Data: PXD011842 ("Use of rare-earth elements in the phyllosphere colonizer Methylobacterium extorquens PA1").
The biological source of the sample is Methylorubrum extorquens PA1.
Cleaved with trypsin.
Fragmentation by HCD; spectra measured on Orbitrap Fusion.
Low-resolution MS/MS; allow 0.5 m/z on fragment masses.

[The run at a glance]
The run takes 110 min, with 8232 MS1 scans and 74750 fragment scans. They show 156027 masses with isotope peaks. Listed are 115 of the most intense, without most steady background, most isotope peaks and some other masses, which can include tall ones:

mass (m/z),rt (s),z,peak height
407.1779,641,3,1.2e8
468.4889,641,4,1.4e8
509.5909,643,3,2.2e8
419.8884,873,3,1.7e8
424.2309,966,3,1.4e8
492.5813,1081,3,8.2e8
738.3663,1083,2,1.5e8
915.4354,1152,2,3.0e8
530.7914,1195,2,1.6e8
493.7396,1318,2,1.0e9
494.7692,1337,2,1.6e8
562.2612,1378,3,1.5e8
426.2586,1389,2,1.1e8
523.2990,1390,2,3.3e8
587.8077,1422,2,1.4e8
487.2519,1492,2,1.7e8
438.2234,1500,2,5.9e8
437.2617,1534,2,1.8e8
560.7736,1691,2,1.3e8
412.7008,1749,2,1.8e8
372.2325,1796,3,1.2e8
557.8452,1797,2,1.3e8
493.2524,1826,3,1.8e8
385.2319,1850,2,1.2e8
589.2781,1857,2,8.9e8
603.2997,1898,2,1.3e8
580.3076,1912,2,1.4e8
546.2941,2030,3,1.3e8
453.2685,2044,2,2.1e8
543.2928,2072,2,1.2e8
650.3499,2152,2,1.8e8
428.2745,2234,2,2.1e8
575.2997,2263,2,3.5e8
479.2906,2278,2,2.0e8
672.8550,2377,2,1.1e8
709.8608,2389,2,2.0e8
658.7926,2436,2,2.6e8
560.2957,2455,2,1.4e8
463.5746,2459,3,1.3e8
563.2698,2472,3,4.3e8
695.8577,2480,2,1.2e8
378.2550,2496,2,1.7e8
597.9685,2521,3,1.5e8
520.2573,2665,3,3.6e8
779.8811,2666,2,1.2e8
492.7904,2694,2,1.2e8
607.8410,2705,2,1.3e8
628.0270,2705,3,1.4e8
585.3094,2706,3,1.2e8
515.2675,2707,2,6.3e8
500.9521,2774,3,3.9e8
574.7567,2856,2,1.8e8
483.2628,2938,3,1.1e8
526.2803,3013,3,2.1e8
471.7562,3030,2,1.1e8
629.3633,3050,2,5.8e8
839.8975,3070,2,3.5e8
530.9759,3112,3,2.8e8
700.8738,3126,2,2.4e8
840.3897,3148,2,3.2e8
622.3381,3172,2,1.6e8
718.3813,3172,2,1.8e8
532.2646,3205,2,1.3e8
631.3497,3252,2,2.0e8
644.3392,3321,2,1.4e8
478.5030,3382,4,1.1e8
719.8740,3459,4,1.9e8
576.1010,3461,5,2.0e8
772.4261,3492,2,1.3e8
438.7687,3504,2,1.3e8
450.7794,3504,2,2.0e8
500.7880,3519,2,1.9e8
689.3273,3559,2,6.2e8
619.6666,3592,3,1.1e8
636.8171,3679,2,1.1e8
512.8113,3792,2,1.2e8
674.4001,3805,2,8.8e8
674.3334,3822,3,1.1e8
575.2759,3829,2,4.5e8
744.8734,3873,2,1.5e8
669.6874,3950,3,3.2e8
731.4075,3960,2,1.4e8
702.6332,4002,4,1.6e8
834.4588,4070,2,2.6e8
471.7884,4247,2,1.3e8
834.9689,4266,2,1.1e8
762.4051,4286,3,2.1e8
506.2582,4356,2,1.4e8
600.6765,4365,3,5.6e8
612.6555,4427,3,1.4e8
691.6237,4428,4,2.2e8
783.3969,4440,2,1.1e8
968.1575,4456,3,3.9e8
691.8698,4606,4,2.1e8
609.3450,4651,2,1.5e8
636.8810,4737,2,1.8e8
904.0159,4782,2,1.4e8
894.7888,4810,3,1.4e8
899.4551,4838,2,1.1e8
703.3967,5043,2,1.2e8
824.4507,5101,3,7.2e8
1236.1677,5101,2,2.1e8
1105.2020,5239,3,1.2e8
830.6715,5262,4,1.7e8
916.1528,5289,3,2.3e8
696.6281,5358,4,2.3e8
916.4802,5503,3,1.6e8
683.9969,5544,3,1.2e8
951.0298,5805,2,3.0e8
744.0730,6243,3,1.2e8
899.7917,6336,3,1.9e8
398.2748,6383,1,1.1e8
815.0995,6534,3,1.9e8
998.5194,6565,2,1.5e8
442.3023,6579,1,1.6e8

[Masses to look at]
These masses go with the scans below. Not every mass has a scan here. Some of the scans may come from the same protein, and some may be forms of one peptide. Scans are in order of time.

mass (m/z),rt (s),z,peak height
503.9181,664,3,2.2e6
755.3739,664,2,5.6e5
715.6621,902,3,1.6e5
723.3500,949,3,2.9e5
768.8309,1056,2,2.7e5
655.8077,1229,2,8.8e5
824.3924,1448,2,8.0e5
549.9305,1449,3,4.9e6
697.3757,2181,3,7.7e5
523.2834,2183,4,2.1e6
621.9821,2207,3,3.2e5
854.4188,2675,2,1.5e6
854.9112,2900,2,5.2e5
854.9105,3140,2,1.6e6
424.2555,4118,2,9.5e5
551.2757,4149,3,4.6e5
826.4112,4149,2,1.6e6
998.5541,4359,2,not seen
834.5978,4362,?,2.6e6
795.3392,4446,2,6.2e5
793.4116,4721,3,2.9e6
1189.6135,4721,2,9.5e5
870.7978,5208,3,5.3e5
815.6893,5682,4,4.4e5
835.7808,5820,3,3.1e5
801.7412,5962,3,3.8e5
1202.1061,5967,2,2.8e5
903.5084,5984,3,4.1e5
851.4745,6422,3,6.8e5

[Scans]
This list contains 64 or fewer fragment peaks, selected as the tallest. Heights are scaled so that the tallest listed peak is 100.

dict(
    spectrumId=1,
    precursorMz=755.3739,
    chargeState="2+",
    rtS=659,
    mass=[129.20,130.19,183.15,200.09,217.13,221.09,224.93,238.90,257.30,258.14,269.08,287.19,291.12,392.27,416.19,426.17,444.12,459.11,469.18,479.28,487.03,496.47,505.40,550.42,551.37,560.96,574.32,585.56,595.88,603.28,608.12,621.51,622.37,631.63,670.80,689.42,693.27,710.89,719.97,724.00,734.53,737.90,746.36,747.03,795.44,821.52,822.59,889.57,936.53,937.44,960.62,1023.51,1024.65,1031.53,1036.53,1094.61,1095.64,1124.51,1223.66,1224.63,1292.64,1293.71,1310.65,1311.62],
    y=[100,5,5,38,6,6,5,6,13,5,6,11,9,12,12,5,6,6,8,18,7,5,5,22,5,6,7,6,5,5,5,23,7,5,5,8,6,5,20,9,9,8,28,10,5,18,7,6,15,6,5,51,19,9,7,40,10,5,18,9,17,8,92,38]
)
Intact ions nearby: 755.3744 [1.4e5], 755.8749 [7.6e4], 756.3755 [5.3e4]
Proposed sequence: AKSEASDSIAASTGSK [99%]
Assignments: 129.20 (y1-H2O), 1310.65 (y14), 1023.51 (y11), 1094.61 (y12), 1311.62 (y14 13C), 200.09 (b2), 746.36 (p-H2O(2+)), 621.51 (y7), 550.42 (y6), 719.97 (y15(2+)), 1024.65 (y11 13C), 1223.66 (y13), 821.52 (y9), 479.28 (y5), 1292.64 (y14-H2O), 936.53 (y10), 392.27 (y4), 416.19 (b4), 287.19 (b3), 1095.64 (y12 13C), 291.12 (y3), 1031.53 (b11), 1224.63 (y13 13C), 734.53 (y8), 689.42 (b7), 469.18 (b5-H2O or y10(2+)), 574.32 (b6), 622.37 (y7 13C), 822.59 (y9 13C), 937.44 (y10 13C), 217.13 (y2-NH3), 889.57 (b9), 269.08 (b3-H2O), 710.89 (y15-H2O(2+)), 183.15 (b2-NH3), 960.62 (b10), 551.37 (y6 13C)

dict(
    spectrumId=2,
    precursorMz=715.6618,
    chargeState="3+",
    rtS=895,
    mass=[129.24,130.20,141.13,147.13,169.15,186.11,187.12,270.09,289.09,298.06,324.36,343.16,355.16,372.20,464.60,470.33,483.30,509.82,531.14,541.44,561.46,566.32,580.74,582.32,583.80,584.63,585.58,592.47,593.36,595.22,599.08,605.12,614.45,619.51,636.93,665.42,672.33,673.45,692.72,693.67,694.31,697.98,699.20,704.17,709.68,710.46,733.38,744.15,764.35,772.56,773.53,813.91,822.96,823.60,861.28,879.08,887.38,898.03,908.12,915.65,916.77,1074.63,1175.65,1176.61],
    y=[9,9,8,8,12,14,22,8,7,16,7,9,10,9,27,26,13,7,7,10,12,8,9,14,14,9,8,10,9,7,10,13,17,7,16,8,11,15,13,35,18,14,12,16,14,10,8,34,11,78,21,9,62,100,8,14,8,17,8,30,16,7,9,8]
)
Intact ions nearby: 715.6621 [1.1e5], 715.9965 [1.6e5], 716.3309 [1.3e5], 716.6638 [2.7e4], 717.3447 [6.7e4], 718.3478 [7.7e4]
Proposed sequence: EGEGQTGTGGQTDTREAPPEK [99%]
Assignments: 772.56 (y15(2+)), 822.96 (y16(2+)), 693.67 (y13(2+)), 744.15 (y14(2+)), 915.65 (y18(2+)), 470.33 (y4), 298.06 (b3-H2O), 709.68 (p-H2O(3+)), 169.15 (b2-H2O), 541.44 (y5), 355.16 (b4-H2O or y3-H2O), 147.13 (y1)

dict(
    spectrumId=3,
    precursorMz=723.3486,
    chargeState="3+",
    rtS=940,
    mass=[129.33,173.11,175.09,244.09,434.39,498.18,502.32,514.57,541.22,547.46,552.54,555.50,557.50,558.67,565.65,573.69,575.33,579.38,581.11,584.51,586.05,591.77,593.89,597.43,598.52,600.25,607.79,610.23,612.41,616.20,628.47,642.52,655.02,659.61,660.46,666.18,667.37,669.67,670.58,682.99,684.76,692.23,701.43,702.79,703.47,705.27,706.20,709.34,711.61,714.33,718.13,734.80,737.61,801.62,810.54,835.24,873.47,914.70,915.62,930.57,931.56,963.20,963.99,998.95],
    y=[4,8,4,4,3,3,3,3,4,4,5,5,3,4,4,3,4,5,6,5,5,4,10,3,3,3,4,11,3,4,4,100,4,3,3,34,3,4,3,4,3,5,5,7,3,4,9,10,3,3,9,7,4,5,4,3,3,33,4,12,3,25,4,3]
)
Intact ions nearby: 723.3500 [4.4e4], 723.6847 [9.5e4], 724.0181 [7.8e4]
Proposed sequence: (carb)-EAPPEKSAEAGKGGDQAQQAR [90%]
Assignments: 642.52 (y19(3+)), 666.18 (y20(3+)), 914.70 (y18(2+)), 963.20 (y19(2+)), 930.57 (y9), 610.23 (y18(3+)), 593.89 (y12(2+)), 173.11 (b1), 801.62 (y16(2+)), 701.43 (y6), 244.09 (b2), 175.09 (y1), 737.61 (y15(2+)), 873.47 (y8), 931.56 (y9 13C), 502.32 (y4)

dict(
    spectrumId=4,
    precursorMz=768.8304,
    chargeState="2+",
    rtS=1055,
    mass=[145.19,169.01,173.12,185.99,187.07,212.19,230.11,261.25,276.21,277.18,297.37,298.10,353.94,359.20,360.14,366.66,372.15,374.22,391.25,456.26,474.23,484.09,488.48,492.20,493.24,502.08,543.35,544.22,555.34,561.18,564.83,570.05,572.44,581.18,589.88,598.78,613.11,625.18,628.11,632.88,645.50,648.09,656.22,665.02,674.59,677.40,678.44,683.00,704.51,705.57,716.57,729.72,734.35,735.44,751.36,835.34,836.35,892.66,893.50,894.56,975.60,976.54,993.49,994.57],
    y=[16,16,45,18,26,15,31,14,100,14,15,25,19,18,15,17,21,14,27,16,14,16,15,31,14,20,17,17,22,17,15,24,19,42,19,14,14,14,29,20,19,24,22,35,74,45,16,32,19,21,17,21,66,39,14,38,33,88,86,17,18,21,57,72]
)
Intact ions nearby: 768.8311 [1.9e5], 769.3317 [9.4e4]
Proposed sequence: (carb)-EGEGQTGTGGQTDTR [85%]
Assignments: 276.21 (y2), 734.35 (y7), 993.49 (y10), 173.12 (b1), 677.40 (y6), 735.44 (y7 13C), 835.34 (y8), 683.00 (y14(2+)), 230.11 (b2), 492.20 (y4), 391.25 (y3), 589.88 (y12(2+)), 359.20 (b3), 544.22 (b5), 678.44 (y6 13C), 145.19 (a1), 212.19 (b2-H2O), 474.23 (y4-H2O), 374.22 (y3-NH3), 493.24 (y4 13C)

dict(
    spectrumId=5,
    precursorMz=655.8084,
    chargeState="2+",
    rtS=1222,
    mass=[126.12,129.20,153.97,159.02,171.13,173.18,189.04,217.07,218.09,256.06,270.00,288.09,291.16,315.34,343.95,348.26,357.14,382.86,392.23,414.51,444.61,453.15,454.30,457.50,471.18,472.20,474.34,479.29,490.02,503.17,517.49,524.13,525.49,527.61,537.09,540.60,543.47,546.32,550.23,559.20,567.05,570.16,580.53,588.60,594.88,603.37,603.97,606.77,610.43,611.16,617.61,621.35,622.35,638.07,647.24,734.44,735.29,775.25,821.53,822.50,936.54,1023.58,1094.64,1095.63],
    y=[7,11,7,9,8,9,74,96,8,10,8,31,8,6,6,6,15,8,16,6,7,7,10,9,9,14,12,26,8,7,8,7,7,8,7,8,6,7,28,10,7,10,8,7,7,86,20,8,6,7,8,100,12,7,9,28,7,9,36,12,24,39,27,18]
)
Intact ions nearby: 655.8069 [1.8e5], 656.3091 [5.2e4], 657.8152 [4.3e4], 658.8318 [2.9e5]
Compared with scan 1, the neutral mass is about 199.13 Da lighter. Recurring here: scan 1's y5, y6, y7, y8, y9, y10, y11 and y12. Shifted by that mass: that scan's b4 to 217.07 (b2 here).
Proposed sequence: SEASDSIAASTGSK [99%]
Assignments: 621.35 (y7), 217.07 (b2), 603.37 (y13-H2O(2+) or y7-H2O), 189.04 (a2), 1023.58 (y11), 821.53 (y9), 288.09 (b3), 550.23 (y6), 734.44 (y8), 1094.64 (y12), 479.29 (y5), 936.54 (y10), 1095.63 (y12 13C), 392.23 (y4), 357.14 (b4-H2O), 472.20 (b5-H2O), 622.35 (y7 13C), 822.50 (y9 13C), 129.20 (y1-H2O), 559.20 (b6-H2O), 291.16 (y3), 270.00 (b3-H2O), 735.29 (y8 13C)

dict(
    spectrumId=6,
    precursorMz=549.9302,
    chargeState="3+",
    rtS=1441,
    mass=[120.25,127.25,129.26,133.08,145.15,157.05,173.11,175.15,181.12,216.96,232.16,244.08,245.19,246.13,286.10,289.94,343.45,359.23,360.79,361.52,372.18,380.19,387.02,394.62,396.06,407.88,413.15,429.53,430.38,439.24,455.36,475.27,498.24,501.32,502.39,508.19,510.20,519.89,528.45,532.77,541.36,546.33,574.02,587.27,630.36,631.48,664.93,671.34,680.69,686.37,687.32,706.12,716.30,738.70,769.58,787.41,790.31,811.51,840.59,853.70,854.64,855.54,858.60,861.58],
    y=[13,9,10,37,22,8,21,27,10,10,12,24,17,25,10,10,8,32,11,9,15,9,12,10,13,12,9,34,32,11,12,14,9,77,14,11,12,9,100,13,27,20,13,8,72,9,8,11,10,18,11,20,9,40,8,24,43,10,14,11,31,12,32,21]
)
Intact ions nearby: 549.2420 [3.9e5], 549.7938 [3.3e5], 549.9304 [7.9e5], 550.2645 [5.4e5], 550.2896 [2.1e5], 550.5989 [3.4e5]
Proposed sequence: TADGKGDAAAC(cam)EAAIAR [99%]
Assignments: 501.32 (y5), 630.36 (y6), 790.31 (y7), 738.70 (y15(2+)), 359.23 (y3), 175.15 (y1), 246.13 (y2), 787.41 (b9), 145.15 (a2), 173.11 (b2), 716.30 (b8), 631.48 (y6 13C)

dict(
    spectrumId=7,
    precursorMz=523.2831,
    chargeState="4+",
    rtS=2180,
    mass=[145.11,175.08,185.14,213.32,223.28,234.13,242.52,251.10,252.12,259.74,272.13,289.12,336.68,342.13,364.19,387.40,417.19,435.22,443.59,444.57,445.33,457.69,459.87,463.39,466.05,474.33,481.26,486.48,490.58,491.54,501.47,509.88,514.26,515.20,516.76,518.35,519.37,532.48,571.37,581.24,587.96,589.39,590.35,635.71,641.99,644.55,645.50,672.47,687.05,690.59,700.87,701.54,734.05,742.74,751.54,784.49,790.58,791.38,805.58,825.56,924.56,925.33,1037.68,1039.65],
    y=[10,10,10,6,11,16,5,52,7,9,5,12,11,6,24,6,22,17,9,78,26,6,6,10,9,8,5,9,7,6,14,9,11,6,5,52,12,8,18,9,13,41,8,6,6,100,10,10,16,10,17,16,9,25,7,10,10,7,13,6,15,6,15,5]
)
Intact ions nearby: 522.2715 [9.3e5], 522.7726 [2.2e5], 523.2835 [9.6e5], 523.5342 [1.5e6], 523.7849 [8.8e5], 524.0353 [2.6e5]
Proposed sequence: LHLVQQARPEDLTATQNR [99%]
Assignments: 644.55 (b11(2+)), 518.35 (y4), 251.10 (b2), 589.39 (y5), 364.19 (b3), 417.19 (y3), 700.87 (b12(2+)), 501.47 (b13(3+)), 519.37 (y4 13C), 289.12 (y2), 463.39 (b4), 145.11 (y2(2+)), 175.08 (y1), 259.74 (y4(2+)), 590.35 (y5 13C), 751.54 (b13(2+)), 459.87 (y8(2+)), 641.99 (y11-H2O(2+)), 272.13 (y2-NH3)

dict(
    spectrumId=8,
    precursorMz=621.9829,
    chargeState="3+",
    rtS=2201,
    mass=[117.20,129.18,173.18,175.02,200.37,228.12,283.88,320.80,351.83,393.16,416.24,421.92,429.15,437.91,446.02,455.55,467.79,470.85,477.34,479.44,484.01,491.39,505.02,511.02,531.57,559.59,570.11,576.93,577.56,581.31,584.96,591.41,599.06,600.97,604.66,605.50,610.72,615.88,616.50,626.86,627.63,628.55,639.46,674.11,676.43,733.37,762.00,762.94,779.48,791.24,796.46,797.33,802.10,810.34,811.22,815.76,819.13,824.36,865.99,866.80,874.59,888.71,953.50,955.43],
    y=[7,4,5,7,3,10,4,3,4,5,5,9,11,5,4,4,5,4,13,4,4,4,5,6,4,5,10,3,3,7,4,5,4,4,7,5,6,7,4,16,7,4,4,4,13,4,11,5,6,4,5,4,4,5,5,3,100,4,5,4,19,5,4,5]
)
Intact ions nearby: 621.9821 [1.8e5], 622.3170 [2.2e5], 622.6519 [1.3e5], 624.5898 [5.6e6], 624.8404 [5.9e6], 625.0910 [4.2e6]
Proposed sequence: VQNGNVIADSGESYVRR [99%]
Assignments: 819.13 (y15(2+)), 626.86 (y11(2+)), 676.43 (y12(2+)), 477.34 (y8(2+)), 762.00 (y14(2+)), 570.11 (y10(2+)), 228.12 (b2), 175.02 (y1), 796.46 (b8), 733.37 (y13(2+)), 953.50 (y8)

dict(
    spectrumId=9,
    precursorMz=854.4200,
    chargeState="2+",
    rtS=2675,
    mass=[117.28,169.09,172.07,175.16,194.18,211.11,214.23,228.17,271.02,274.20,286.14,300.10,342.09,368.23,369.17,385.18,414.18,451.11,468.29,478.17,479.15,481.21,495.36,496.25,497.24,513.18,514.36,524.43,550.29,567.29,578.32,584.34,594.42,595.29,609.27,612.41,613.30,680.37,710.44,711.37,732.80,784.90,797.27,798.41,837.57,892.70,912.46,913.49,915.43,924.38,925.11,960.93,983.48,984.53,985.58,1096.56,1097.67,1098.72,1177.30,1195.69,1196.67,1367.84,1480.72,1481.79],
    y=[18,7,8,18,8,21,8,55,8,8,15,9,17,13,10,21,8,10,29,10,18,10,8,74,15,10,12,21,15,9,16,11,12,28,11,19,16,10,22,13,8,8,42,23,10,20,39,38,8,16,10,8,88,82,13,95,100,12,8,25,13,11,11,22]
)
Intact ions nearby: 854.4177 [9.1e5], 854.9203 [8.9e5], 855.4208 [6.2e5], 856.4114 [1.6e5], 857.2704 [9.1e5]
Compared with scan 8, the neutral mass is about 156.10 Da lighter. Recurring here: scan 8's b2 and y1. Moved by the same mass: that scan's y8 to 797.27 (y7 here).
Proposed sequence: VQNGNVIADSGESYVR [99%]
Assignments: 1096.56 (y10), 983.48 (y9), 496.25 (b5-NH3), 228.17 (b2), 797.27 (y7), 912.46 (y8), 595.29 (b6-NH3), 1195.69 (y11), 798.41 (y7 13C), 710.44 (y6), 524.43 (y4), 211.11 (b2-NH3), 612.41 (b6), 175.16 (y1), 342.09 (b3), 497.24 (b5-NH3 13C), 711.37 (y6 13C), 1196.67 (y11 13C), 594.42 (b6-H2O), 1480.72 (y14), 584.34 (a6), 513.18 (b5), 274.20 (y2), 495.36 (b5-H2O)

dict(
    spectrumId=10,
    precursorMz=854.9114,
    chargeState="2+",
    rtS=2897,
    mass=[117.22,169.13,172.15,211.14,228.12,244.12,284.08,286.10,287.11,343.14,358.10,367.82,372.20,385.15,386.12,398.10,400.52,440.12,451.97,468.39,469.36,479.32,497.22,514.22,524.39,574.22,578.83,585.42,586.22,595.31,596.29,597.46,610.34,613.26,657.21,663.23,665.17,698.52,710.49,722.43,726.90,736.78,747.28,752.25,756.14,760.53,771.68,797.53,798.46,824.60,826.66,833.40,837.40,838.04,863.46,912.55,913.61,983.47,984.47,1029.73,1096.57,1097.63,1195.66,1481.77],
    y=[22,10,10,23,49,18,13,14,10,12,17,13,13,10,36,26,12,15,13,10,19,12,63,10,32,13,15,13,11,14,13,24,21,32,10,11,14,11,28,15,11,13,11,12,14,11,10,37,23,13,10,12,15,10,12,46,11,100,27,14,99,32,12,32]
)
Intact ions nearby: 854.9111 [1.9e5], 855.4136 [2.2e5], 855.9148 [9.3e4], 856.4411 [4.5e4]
Against scan 9, this peptide measures about 0.98 Da heavier. Recurring here: scan 9's b2, y4, y6, y9, y10 and y11.
Proposed sequence: VQN(deam)GNVIADSGESYVR [99%]
Assignments: 983.47 (y9), 1096.57 (y10), 497.22 (b5-NH3), 228.12 (b2), 912.55 (y8 or b9), 797.53 (y7 or b8), 1481.77 (y14), 524.39 (y4), 1097.63 (y10 13C), 613.26 (b6), 710.49 (y6), 984.47 (y9 13C), 211.14 (b2-NH3), 595.31 (b6-H2O), 585.42 (a6), 372.20 (a4), 400.52 (b4), 1195.66 (y11), 343.14 (b3), 698.52 (a7), 514.22 (b5)

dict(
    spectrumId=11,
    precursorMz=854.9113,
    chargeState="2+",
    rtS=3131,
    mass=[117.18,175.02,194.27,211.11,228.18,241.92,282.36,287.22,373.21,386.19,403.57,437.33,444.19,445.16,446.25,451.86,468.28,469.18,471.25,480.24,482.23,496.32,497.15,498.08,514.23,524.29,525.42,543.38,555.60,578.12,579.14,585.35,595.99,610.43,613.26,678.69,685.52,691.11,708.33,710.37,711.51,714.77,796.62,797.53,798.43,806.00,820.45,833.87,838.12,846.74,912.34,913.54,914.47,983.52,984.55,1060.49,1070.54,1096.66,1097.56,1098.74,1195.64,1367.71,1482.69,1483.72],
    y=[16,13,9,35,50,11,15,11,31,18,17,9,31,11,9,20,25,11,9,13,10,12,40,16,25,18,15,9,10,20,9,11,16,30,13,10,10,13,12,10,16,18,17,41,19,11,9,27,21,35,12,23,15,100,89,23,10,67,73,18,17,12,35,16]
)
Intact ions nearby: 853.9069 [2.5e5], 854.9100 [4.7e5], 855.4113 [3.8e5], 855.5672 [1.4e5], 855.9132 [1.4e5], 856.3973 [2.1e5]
Same precursor as scan 10, but 4 min later. Recurring here: scan 10's b2, b5, b6, y4, y6, y9, y10 and y11.
Proposed sequence: VQN(deam)GNVIADSGESYVR [70%] or VQNGN(deam)VIADSGESYVR [20%]
Localization is not certain.
Assignments (best match): 983.52 (y9), 1096.66 (y10), 228.18 (b2), 797.53 (b8 or y7), 211.11 (b2-NH3), 514.23 (b5), 524.29 (y4), 796.62 (y15-H2O(2+)), 1195.64 (y11), 613.26 (b6), 496.32 (b5-H2O), 585.35 (a6), 710.37 (y6), 437.33 (y3)

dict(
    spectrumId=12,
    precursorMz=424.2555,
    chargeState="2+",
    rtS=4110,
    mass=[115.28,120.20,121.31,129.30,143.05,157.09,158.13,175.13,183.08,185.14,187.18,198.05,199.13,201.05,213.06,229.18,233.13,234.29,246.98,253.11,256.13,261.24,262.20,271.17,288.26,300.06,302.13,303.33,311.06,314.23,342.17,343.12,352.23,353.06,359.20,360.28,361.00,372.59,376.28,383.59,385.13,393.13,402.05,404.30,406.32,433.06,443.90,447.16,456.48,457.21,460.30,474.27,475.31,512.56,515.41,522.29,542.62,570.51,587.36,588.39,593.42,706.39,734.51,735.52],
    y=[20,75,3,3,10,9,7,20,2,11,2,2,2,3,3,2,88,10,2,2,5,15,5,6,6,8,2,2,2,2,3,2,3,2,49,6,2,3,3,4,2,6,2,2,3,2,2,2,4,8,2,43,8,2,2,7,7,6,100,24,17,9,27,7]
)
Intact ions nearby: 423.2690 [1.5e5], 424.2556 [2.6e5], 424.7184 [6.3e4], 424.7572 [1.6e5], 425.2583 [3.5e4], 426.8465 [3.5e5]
Proposed sequence: IFLEIGR [45%]
Assignments: 587.36 (y5), 233.13 (a2), 120.20 (imm. F), 474.27 (y4), 734.51 (y6), 588.39 (y5 13C), 175.13 (y1), 261.24 (b2), 157.09 (y1-H2O), 457.21 (y4-NH3), 735.52 (y6 13C)

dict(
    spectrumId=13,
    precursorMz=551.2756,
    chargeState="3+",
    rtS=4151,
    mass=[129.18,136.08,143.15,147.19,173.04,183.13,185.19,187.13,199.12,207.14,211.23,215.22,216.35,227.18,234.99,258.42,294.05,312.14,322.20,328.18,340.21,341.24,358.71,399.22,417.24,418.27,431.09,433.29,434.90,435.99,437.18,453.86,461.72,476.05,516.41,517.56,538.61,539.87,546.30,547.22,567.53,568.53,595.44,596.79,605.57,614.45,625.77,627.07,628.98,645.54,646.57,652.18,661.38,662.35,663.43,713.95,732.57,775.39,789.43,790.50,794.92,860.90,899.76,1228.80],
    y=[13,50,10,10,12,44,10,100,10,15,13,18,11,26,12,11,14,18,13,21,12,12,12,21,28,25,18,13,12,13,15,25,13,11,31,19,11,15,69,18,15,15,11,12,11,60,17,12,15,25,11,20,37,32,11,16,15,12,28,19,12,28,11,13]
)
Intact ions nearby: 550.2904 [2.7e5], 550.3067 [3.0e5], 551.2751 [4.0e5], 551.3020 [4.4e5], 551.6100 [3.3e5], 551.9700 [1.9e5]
Proposed sequence: VDLVAMYAGADGSQVR [99%]
Assignments: 187.13 (a2), 546.30 (y5), 136.08 (imm. Y), 661.38 (y6), 789.43 (y8), 328.18 (b3), 547.22 (y5 13C), 431.09 (y9(2+)), 215.22 (b2), 625.77 (b13(2+))

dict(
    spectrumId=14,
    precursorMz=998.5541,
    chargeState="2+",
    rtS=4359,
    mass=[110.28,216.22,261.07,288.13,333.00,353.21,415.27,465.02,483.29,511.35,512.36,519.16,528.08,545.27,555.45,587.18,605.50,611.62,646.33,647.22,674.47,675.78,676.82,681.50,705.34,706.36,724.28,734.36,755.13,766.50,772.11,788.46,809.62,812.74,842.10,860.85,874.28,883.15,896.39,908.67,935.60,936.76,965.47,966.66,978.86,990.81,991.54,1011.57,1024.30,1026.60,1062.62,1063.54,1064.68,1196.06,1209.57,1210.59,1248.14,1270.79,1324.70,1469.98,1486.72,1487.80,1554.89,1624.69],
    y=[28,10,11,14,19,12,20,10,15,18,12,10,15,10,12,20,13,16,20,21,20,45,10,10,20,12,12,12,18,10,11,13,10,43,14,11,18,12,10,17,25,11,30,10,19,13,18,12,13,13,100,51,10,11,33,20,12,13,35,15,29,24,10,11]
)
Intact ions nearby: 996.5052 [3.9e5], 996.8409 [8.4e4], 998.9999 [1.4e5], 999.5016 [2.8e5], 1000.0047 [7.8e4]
Proposed sequence: no peptide assigned

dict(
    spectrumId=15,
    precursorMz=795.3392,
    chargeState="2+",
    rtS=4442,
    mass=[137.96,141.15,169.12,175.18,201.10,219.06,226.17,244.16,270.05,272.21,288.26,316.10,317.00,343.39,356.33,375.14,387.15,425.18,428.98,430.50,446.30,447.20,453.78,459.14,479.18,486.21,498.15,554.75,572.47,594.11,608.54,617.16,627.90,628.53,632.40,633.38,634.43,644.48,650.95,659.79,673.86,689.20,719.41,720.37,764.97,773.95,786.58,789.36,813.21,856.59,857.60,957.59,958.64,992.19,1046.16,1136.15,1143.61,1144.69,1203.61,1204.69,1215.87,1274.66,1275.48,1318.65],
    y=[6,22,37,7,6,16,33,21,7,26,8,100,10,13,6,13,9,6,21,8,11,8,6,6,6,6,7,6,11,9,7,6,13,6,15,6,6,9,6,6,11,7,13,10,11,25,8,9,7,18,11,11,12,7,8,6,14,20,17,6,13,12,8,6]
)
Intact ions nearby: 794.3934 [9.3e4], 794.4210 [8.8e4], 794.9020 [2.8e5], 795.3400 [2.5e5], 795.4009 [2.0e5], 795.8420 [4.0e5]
Proposed sequence: DWC(cam)GHFTADLAPAE [90%]
Assignments: 316.10 (y3), 1203.61 (b10), 219.06 (y2), 1274.66 (b11), 387.15 (y4), 1275.48 (b11 13C), 786.58 (p-H2O(2+)), 201.10 (y2-H2O), 1204.69 (b10 13C)

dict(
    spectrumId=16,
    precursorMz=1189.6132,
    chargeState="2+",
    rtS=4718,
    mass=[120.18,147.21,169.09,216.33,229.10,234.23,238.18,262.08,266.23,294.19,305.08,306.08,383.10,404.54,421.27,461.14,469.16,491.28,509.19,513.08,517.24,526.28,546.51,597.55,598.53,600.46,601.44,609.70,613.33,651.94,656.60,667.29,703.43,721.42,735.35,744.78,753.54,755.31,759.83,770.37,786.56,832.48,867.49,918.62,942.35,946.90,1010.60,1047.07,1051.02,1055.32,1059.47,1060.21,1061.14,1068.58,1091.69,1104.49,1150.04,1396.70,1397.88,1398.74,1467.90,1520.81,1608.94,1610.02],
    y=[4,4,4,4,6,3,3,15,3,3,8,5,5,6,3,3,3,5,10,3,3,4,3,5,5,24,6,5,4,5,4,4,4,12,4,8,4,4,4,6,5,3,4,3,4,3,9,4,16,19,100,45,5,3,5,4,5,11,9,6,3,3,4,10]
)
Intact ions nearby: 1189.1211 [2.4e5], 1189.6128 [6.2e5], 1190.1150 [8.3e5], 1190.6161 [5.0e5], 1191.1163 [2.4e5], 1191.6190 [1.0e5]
Proposed sequence: FNPPVSQPDPQSQGLWPVVASK [99%]
Assignments: 1059.47 (y20(2+)), 600.46 (y6), 262.08 (b2), 1396.70 (y13), 1010.60 (y19(2+)), 1397.88 (y13 13C), 305.08 (y3), 601.44 (y6 13C), 770.37 (b7), 786.56 (y7), 147.21 (y1), 1608.94 (y15), 867.49 (b8)

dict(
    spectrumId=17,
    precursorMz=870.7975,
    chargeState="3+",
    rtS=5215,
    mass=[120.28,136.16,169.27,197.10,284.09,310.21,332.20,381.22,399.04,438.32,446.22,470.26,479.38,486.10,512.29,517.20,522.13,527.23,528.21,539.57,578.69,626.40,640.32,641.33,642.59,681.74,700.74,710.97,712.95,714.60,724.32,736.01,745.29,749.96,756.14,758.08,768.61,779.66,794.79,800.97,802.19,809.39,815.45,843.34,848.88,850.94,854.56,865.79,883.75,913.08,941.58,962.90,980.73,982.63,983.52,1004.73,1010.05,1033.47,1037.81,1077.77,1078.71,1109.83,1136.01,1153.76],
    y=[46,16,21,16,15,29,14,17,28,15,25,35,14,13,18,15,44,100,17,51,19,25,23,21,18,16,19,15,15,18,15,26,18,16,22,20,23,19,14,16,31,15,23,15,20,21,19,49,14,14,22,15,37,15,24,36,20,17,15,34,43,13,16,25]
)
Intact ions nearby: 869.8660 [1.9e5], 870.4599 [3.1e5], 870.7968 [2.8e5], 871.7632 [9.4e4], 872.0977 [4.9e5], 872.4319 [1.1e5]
Proposed sequence: ERLPPGQYLTDDFPVLQLGPTPR via the M+1 peak [99%]
Assignments: 527.23 (y5), 539.57 (y10(2+)), 120.28 (imm. F), 980.73 (y9 or y17(2+)), 470.26 (y4), 1077.77 (y10), 815.45 (b14(2+)), 640.32 (y6), 768.61 (y7), 941.58 (b8), 758.08 (b13-H2O(2+)), 578.69 (b10(2+)), 528.21 (y5 13C), 381.22 (b3-H2O), 136.16 (imm. Y), 479.38 (b4-NH3)

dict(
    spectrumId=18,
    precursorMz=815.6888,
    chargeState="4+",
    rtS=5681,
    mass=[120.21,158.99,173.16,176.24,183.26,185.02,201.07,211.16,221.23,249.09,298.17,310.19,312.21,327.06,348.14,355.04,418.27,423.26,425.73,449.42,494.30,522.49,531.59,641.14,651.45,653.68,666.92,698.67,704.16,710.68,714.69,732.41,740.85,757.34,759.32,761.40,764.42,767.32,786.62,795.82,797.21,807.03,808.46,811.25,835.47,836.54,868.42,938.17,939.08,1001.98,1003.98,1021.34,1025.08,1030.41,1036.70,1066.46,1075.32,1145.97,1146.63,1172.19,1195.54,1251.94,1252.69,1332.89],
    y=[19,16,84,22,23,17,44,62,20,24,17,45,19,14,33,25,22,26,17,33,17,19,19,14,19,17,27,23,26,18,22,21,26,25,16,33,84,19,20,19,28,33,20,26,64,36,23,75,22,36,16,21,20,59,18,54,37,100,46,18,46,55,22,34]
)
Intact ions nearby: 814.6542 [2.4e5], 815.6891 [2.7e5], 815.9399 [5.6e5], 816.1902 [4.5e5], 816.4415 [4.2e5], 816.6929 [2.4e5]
Proposed sequence: TVFTPLVLVC(cam)AGGTGGHLFPAQSLAYALKDR [99%]
Assignments: 1145.97 (y22(2+)), 764.42 (y22(3+)), 173.16 (a2), 938.17 (y27(3+)), 1030.41 (y20(2+)), 1251.94 (y24(2+)), 1195.54 (y23(2+)), 201.07 (b2), 1001.98 (y19(2+)), 1332.89 (y12), 449.42 (b4), 348.14 (b3), 797.21 (y14(2+) or y23(3+)), 666.92 (y12(2+)), 811.25 (p-H2O(4+)), 183.26 (b2-H2O), 418.27 (y3), 531.59 (y4), 120.21 (imm. F), 1036.70 (y9)

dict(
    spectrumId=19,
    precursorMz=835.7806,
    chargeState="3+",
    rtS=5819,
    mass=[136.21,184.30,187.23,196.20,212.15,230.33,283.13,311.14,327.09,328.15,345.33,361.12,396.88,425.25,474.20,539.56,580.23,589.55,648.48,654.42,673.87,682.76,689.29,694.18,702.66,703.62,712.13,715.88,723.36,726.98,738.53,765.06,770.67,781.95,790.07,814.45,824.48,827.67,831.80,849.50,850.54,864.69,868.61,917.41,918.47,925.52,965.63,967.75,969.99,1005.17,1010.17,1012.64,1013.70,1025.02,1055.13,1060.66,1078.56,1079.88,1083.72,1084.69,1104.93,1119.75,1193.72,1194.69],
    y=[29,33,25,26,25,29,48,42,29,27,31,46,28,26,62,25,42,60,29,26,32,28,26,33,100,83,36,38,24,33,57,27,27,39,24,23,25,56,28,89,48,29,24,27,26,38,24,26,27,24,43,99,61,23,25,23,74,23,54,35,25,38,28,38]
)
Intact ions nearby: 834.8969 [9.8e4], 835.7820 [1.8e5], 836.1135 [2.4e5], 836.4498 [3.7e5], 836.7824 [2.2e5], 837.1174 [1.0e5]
Proposed sequence: GAIVLHGTDTLDQTAYFLDLTLK [99%]
Assignments: 702.66 (y6), 1012.64 (y8), 849.50 (y7), 1078.56 (b11), 474.20 (y4), 1013.70 (y8 13C), 589.55 (y5), 1083.72 (y9), 850.54 (y7 13C), 361.12 (y3), 712.13 (b14(2+)), 1084.69 (y9 13C), 136.21 (imm. Y), 648.48 (b7), 1193.72 (b12), 425.25 (y7(2+)), 965.63 (b10), 1060.66 (b11-H2O)

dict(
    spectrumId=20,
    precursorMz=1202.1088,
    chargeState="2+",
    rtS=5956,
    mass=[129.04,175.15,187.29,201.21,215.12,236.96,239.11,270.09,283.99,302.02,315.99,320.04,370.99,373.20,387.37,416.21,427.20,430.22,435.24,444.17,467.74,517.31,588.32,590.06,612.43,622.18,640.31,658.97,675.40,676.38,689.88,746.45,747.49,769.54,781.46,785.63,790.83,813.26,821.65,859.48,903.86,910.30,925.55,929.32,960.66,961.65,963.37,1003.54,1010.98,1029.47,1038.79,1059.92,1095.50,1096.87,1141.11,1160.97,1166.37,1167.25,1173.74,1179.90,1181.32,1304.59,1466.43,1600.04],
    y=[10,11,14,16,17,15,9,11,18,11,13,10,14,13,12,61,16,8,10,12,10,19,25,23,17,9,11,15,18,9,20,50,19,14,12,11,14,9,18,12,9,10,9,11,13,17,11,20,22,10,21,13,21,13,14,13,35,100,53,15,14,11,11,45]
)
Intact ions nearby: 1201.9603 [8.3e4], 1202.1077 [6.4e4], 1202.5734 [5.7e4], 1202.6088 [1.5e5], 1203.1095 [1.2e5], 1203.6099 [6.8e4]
Proposed sequence: VDSIAGDFPAEEIVTIASATPSGR [90%]
Assignments: 416.21 (y4), 746.45 (y8), 588.32 (y6), 747.49 (y8 13C), 517.31 (y5), 675.40 (y7), 215.12 (b2), 960.66 (y10), 859.48 (y9), 302.02 (b3), 640.31 (b7-H2O), 175.15 (y1), 676.38 (y7 13C)

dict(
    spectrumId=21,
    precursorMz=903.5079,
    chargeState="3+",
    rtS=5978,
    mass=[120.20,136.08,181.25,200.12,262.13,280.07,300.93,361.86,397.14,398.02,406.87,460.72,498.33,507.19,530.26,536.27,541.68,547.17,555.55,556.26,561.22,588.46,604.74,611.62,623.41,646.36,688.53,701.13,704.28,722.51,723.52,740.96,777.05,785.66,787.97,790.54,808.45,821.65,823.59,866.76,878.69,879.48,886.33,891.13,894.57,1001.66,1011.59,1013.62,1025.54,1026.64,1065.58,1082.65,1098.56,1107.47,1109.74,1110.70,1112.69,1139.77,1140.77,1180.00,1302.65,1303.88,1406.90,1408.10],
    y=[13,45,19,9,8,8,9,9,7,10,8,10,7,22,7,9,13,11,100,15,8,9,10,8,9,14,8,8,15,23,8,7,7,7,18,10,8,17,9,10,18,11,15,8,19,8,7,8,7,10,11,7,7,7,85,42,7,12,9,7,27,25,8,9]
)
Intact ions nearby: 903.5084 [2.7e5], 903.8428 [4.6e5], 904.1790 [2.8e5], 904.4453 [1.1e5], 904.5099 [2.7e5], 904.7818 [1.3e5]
Proposed sequence: RLNPAAVVGFGGYPTVPPMLAAQLLR [99%]
Assignments: 555.55 (y10(2+)), 1109.74 (y10), 136.08 (imm. Y), 1110.70 (y10 13C), 1302.65 (b13), 722.51 (b7), 507.19 (y9(2+)), 878.69 (b9), 821.65 (b8), 704.28 (y13(2+)), 120.20 (imm. F), 1139.77 (b12), 1065.58 (b11-NH3), 623.41 (b6), 300.93 (y5(2+)), 361.86 (b7(2+)), 1140.77 (b12 13C), 1406.90 (y13), 723.52 (b7 13C), 1025.54 (b10), 1082.65 (b11), 785.66 (y14(2+))

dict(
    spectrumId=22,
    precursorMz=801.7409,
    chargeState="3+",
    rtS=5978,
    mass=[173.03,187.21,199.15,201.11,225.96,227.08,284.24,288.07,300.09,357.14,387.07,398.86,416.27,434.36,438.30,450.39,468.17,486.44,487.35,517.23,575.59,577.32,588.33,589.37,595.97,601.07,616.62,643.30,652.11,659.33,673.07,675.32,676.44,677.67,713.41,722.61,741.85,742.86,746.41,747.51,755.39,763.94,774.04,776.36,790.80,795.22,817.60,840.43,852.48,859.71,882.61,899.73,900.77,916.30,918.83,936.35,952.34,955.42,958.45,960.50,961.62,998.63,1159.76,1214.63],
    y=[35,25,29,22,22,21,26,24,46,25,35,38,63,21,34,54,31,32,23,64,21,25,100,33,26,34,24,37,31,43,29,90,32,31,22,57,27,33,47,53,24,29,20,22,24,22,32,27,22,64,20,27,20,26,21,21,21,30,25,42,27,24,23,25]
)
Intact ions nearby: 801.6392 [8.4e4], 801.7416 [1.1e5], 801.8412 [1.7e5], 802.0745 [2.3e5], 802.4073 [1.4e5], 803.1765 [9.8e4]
Same neutral mass as scan 20, in a different charge state and at about the same time. Shared peaks include that scan's y4, y5, y6, y7, y8 and y10.
Proposed sequence: VDSIAGDFPAEEIVTIASATPSGR [90%]
Assignments: 588.33 (y6), 675.32 (y7), 517.23 (y5), 416.27 (y4), 722.61 (b14(2+)), 746.41 (y8), 960.50 (y10), 589.37 (y6 13C), 676.44 (y7 13C), 955.42 (b10-H2O), 673.07 (b13(2+)), 763.94 (b15-H2O(2+)), 961.62 (y10 13C), 284.24 (b3-H2O), 187.21 (a2), 616.62 (b12(2+)), 713.41 (b14-H2O(2+))

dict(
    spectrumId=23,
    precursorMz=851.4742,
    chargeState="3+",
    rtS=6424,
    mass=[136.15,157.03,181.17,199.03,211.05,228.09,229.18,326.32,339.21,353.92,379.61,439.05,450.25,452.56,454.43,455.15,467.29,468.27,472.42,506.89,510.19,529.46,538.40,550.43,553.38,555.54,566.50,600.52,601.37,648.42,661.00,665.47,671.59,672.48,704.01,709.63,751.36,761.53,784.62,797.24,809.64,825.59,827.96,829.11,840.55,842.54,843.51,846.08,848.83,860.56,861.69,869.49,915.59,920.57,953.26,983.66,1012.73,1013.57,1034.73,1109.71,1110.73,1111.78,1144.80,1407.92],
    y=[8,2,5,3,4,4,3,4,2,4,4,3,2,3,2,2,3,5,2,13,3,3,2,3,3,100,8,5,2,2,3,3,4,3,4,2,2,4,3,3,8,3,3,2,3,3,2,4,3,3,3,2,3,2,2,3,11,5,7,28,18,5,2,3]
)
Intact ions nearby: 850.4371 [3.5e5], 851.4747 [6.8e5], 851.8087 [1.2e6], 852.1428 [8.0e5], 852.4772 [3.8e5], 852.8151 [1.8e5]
Compared with scan 21, the neutral mass is about 156.10 Da lighter. Shared peaks include that scan's y9(2+), y10, y10(2+) and y13(2+). Moved by the same mass: scan 21's b6 to 467.29 (b5 here), b7 to 566.50 (b6 here), b8 to 665.47 (b7 here), b10 to 869.49 (b9 here), b12 to 983.66 (b11 here).
Proposed sequence: LNPAAVVGFGGYPTVPPMLAAQLLR [99%]
Assignments: 555.54 (y10(2+)), 1109.71 (y10), 1110.73 (y10 13C), 506.89 (y9(2+)), 1012.73 (y9), 136.15 (imm. Y), 566.50 (b6), 1013.57 (y9 13C), 600.52 (y5), 671.59 (y6), 704.01 (y13(2+)), 665.47 (b7), 983.66 (b11), 784.62 (y7), 467.29 (b5), 842.54 (y16(2+)), 915.59 (y8), 529.46 (y4), 869.49 (b9), 601.37 (y5 13C)

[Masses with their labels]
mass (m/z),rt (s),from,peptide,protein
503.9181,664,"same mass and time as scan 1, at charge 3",AKSEASDSIAASTGSK,Uncharacterized protein (A0AAX3WGW8)
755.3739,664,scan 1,AKSEASDSIAASTGSK,Uncharacterized protein (A0AAX3WGW8)
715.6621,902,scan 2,EGEGQTGTGGQTDTREAPPEK,Uncharacterized protein (A0AAX3WGW8)
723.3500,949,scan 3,(carb)-EAPPEKSAEAGKGGDQAQQAR,Uncharacterized protein (A0AAX3WGW8)
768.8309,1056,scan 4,(carb)-EGEGQTGTGGQTDTR,Uncharacterized protein (A0AAX3WGW8)
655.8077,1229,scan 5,SEASDSIAASTGSK,Uncharacterized protein (A0AAX3WGW8)
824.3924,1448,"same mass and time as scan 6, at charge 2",TADGKGDAAAC(cam)EAAIAR,Uncharacterized protein (A0AAX3WGW8)
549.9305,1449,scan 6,TADGKGDAAAC(cam)EAAIAR,Uncharacterized protein (A0AAX3WGW8)
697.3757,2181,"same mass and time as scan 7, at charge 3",LHLVQQARPEDLTATQNR,murG
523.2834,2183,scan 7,LHLVQQARPEDLTATQNR,murG
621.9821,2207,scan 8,VQNGNVIADSGESYVRR,DUF1508 domain-containing protein (A0A1S1P0R7)
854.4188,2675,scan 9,VQNGNVIADSGESYVR,DUF1508 domain-containing protein (A0A1S1P0R7)
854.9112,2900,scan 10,VQN(deam)GNVIADSGESYVR,DUF1508 domain-containing protein (A0A1S1P0R7)
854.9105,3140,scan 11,VQN(deam)GNVIADSGESYVR (site uncertain),DUF1508 domain-containing protein (A0A1S1P0R7)
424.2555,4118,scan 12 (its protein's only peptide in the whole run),IFLEIGR (only a guess),"Tryptophan 2-monooxygenase (B7KSE1), if the peptide is right (rests on one peptide)"
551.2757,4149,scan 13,VDLVAMYAGADGSQVR,Asparaginase (A0AAX3WD34)
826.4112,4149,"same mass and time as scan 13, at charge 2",VDLVAMYAGADGSQVR,Asparaginase (A0AAX3WD34)
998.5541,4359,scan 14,unknown,-
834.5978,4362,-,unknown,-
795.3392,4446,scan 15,DWC(cam)GHFTADLAPAE,Uncharacterized protein (A0A1S1P0S4)
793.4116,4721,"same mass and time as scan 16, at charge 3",FNPPVSQPDPQSQGLWPVVASK,Uncharacterized protein (A0A1S1P0S4)
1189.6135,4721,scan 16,FNPPVSQPDPQSQGLWPVVASK,Uncharacterized protein (A0A1S1P0S4)
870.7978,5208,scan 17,ERLPPGQYLTDDFPVLQLGPTPR via the M+1 peak,Sulfite oxidase-like oxidoreductase (A0AAX3WKZ5)
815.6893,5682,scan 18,TVFTPLVLVC(cam)AGGTGGHLFPAQSLAYALKDR,murG
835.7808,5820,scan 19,GAIVLHGTDTLDQTAYFLDLTLK,Asparaginase (A0AAX3WD34)
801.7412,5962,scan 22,VDSIAGDFPAEEIVTIASATPSGR,murG
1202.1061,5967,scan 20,VDSIAGDFPAEEIVTIASATPSGR,murG
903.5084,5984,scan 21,RLNPAAVVGFGGYPTVPPMLAAQLLR,murG
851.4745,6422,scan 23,LNPAAVVGFGGYPTVPPMLAAQLLR,murG

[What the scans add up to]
- Scans 1, 2, 3, 4, 5 and 6: 6 peptides of Uncharacterized protein (KEC54_25995, A0AAX3WGW8, Methylorubrum extorquens). These scans cover residues 38-53, 60-95 and 103-119 of its 128 residues.
- Scans 7, 18, 20, 21, 22 and 23: 5 peptides of UDP-N-acetylglucosamine--N-acetylmuramyl-(pentapeptide) pyrophosphoryl-undecaprenol N-acetylglucosamine transferase (murG, A9VWV3, Methylorubrum extorquens). These scans cover residues 2-32, 44-67, 92-117 and 222-239 of its 369 residues.
- Scans 8, 9, 10 and 11: 2 peptides of DUF1508 domain-containing protein (BK022_23070, A0A1S1P0R7, Methylorubrum extorquens). These scans cover residues 19-35 of its 61 residues.
- Scans 13 and 19: 2 peptides of Asparaginase (KEC54_24210, A0AAX3WD34, Methylorubrum extorquens). These scans cover residues 109-131 and 235-250 of its 355 residues.
- Scans 15 and 16: 2 peptides of Uncharacterized protein (BK022_23385, A0A1S1P0S4, Methylorubrum extorquens). These scans cover residues 34-69 of its 69 residues.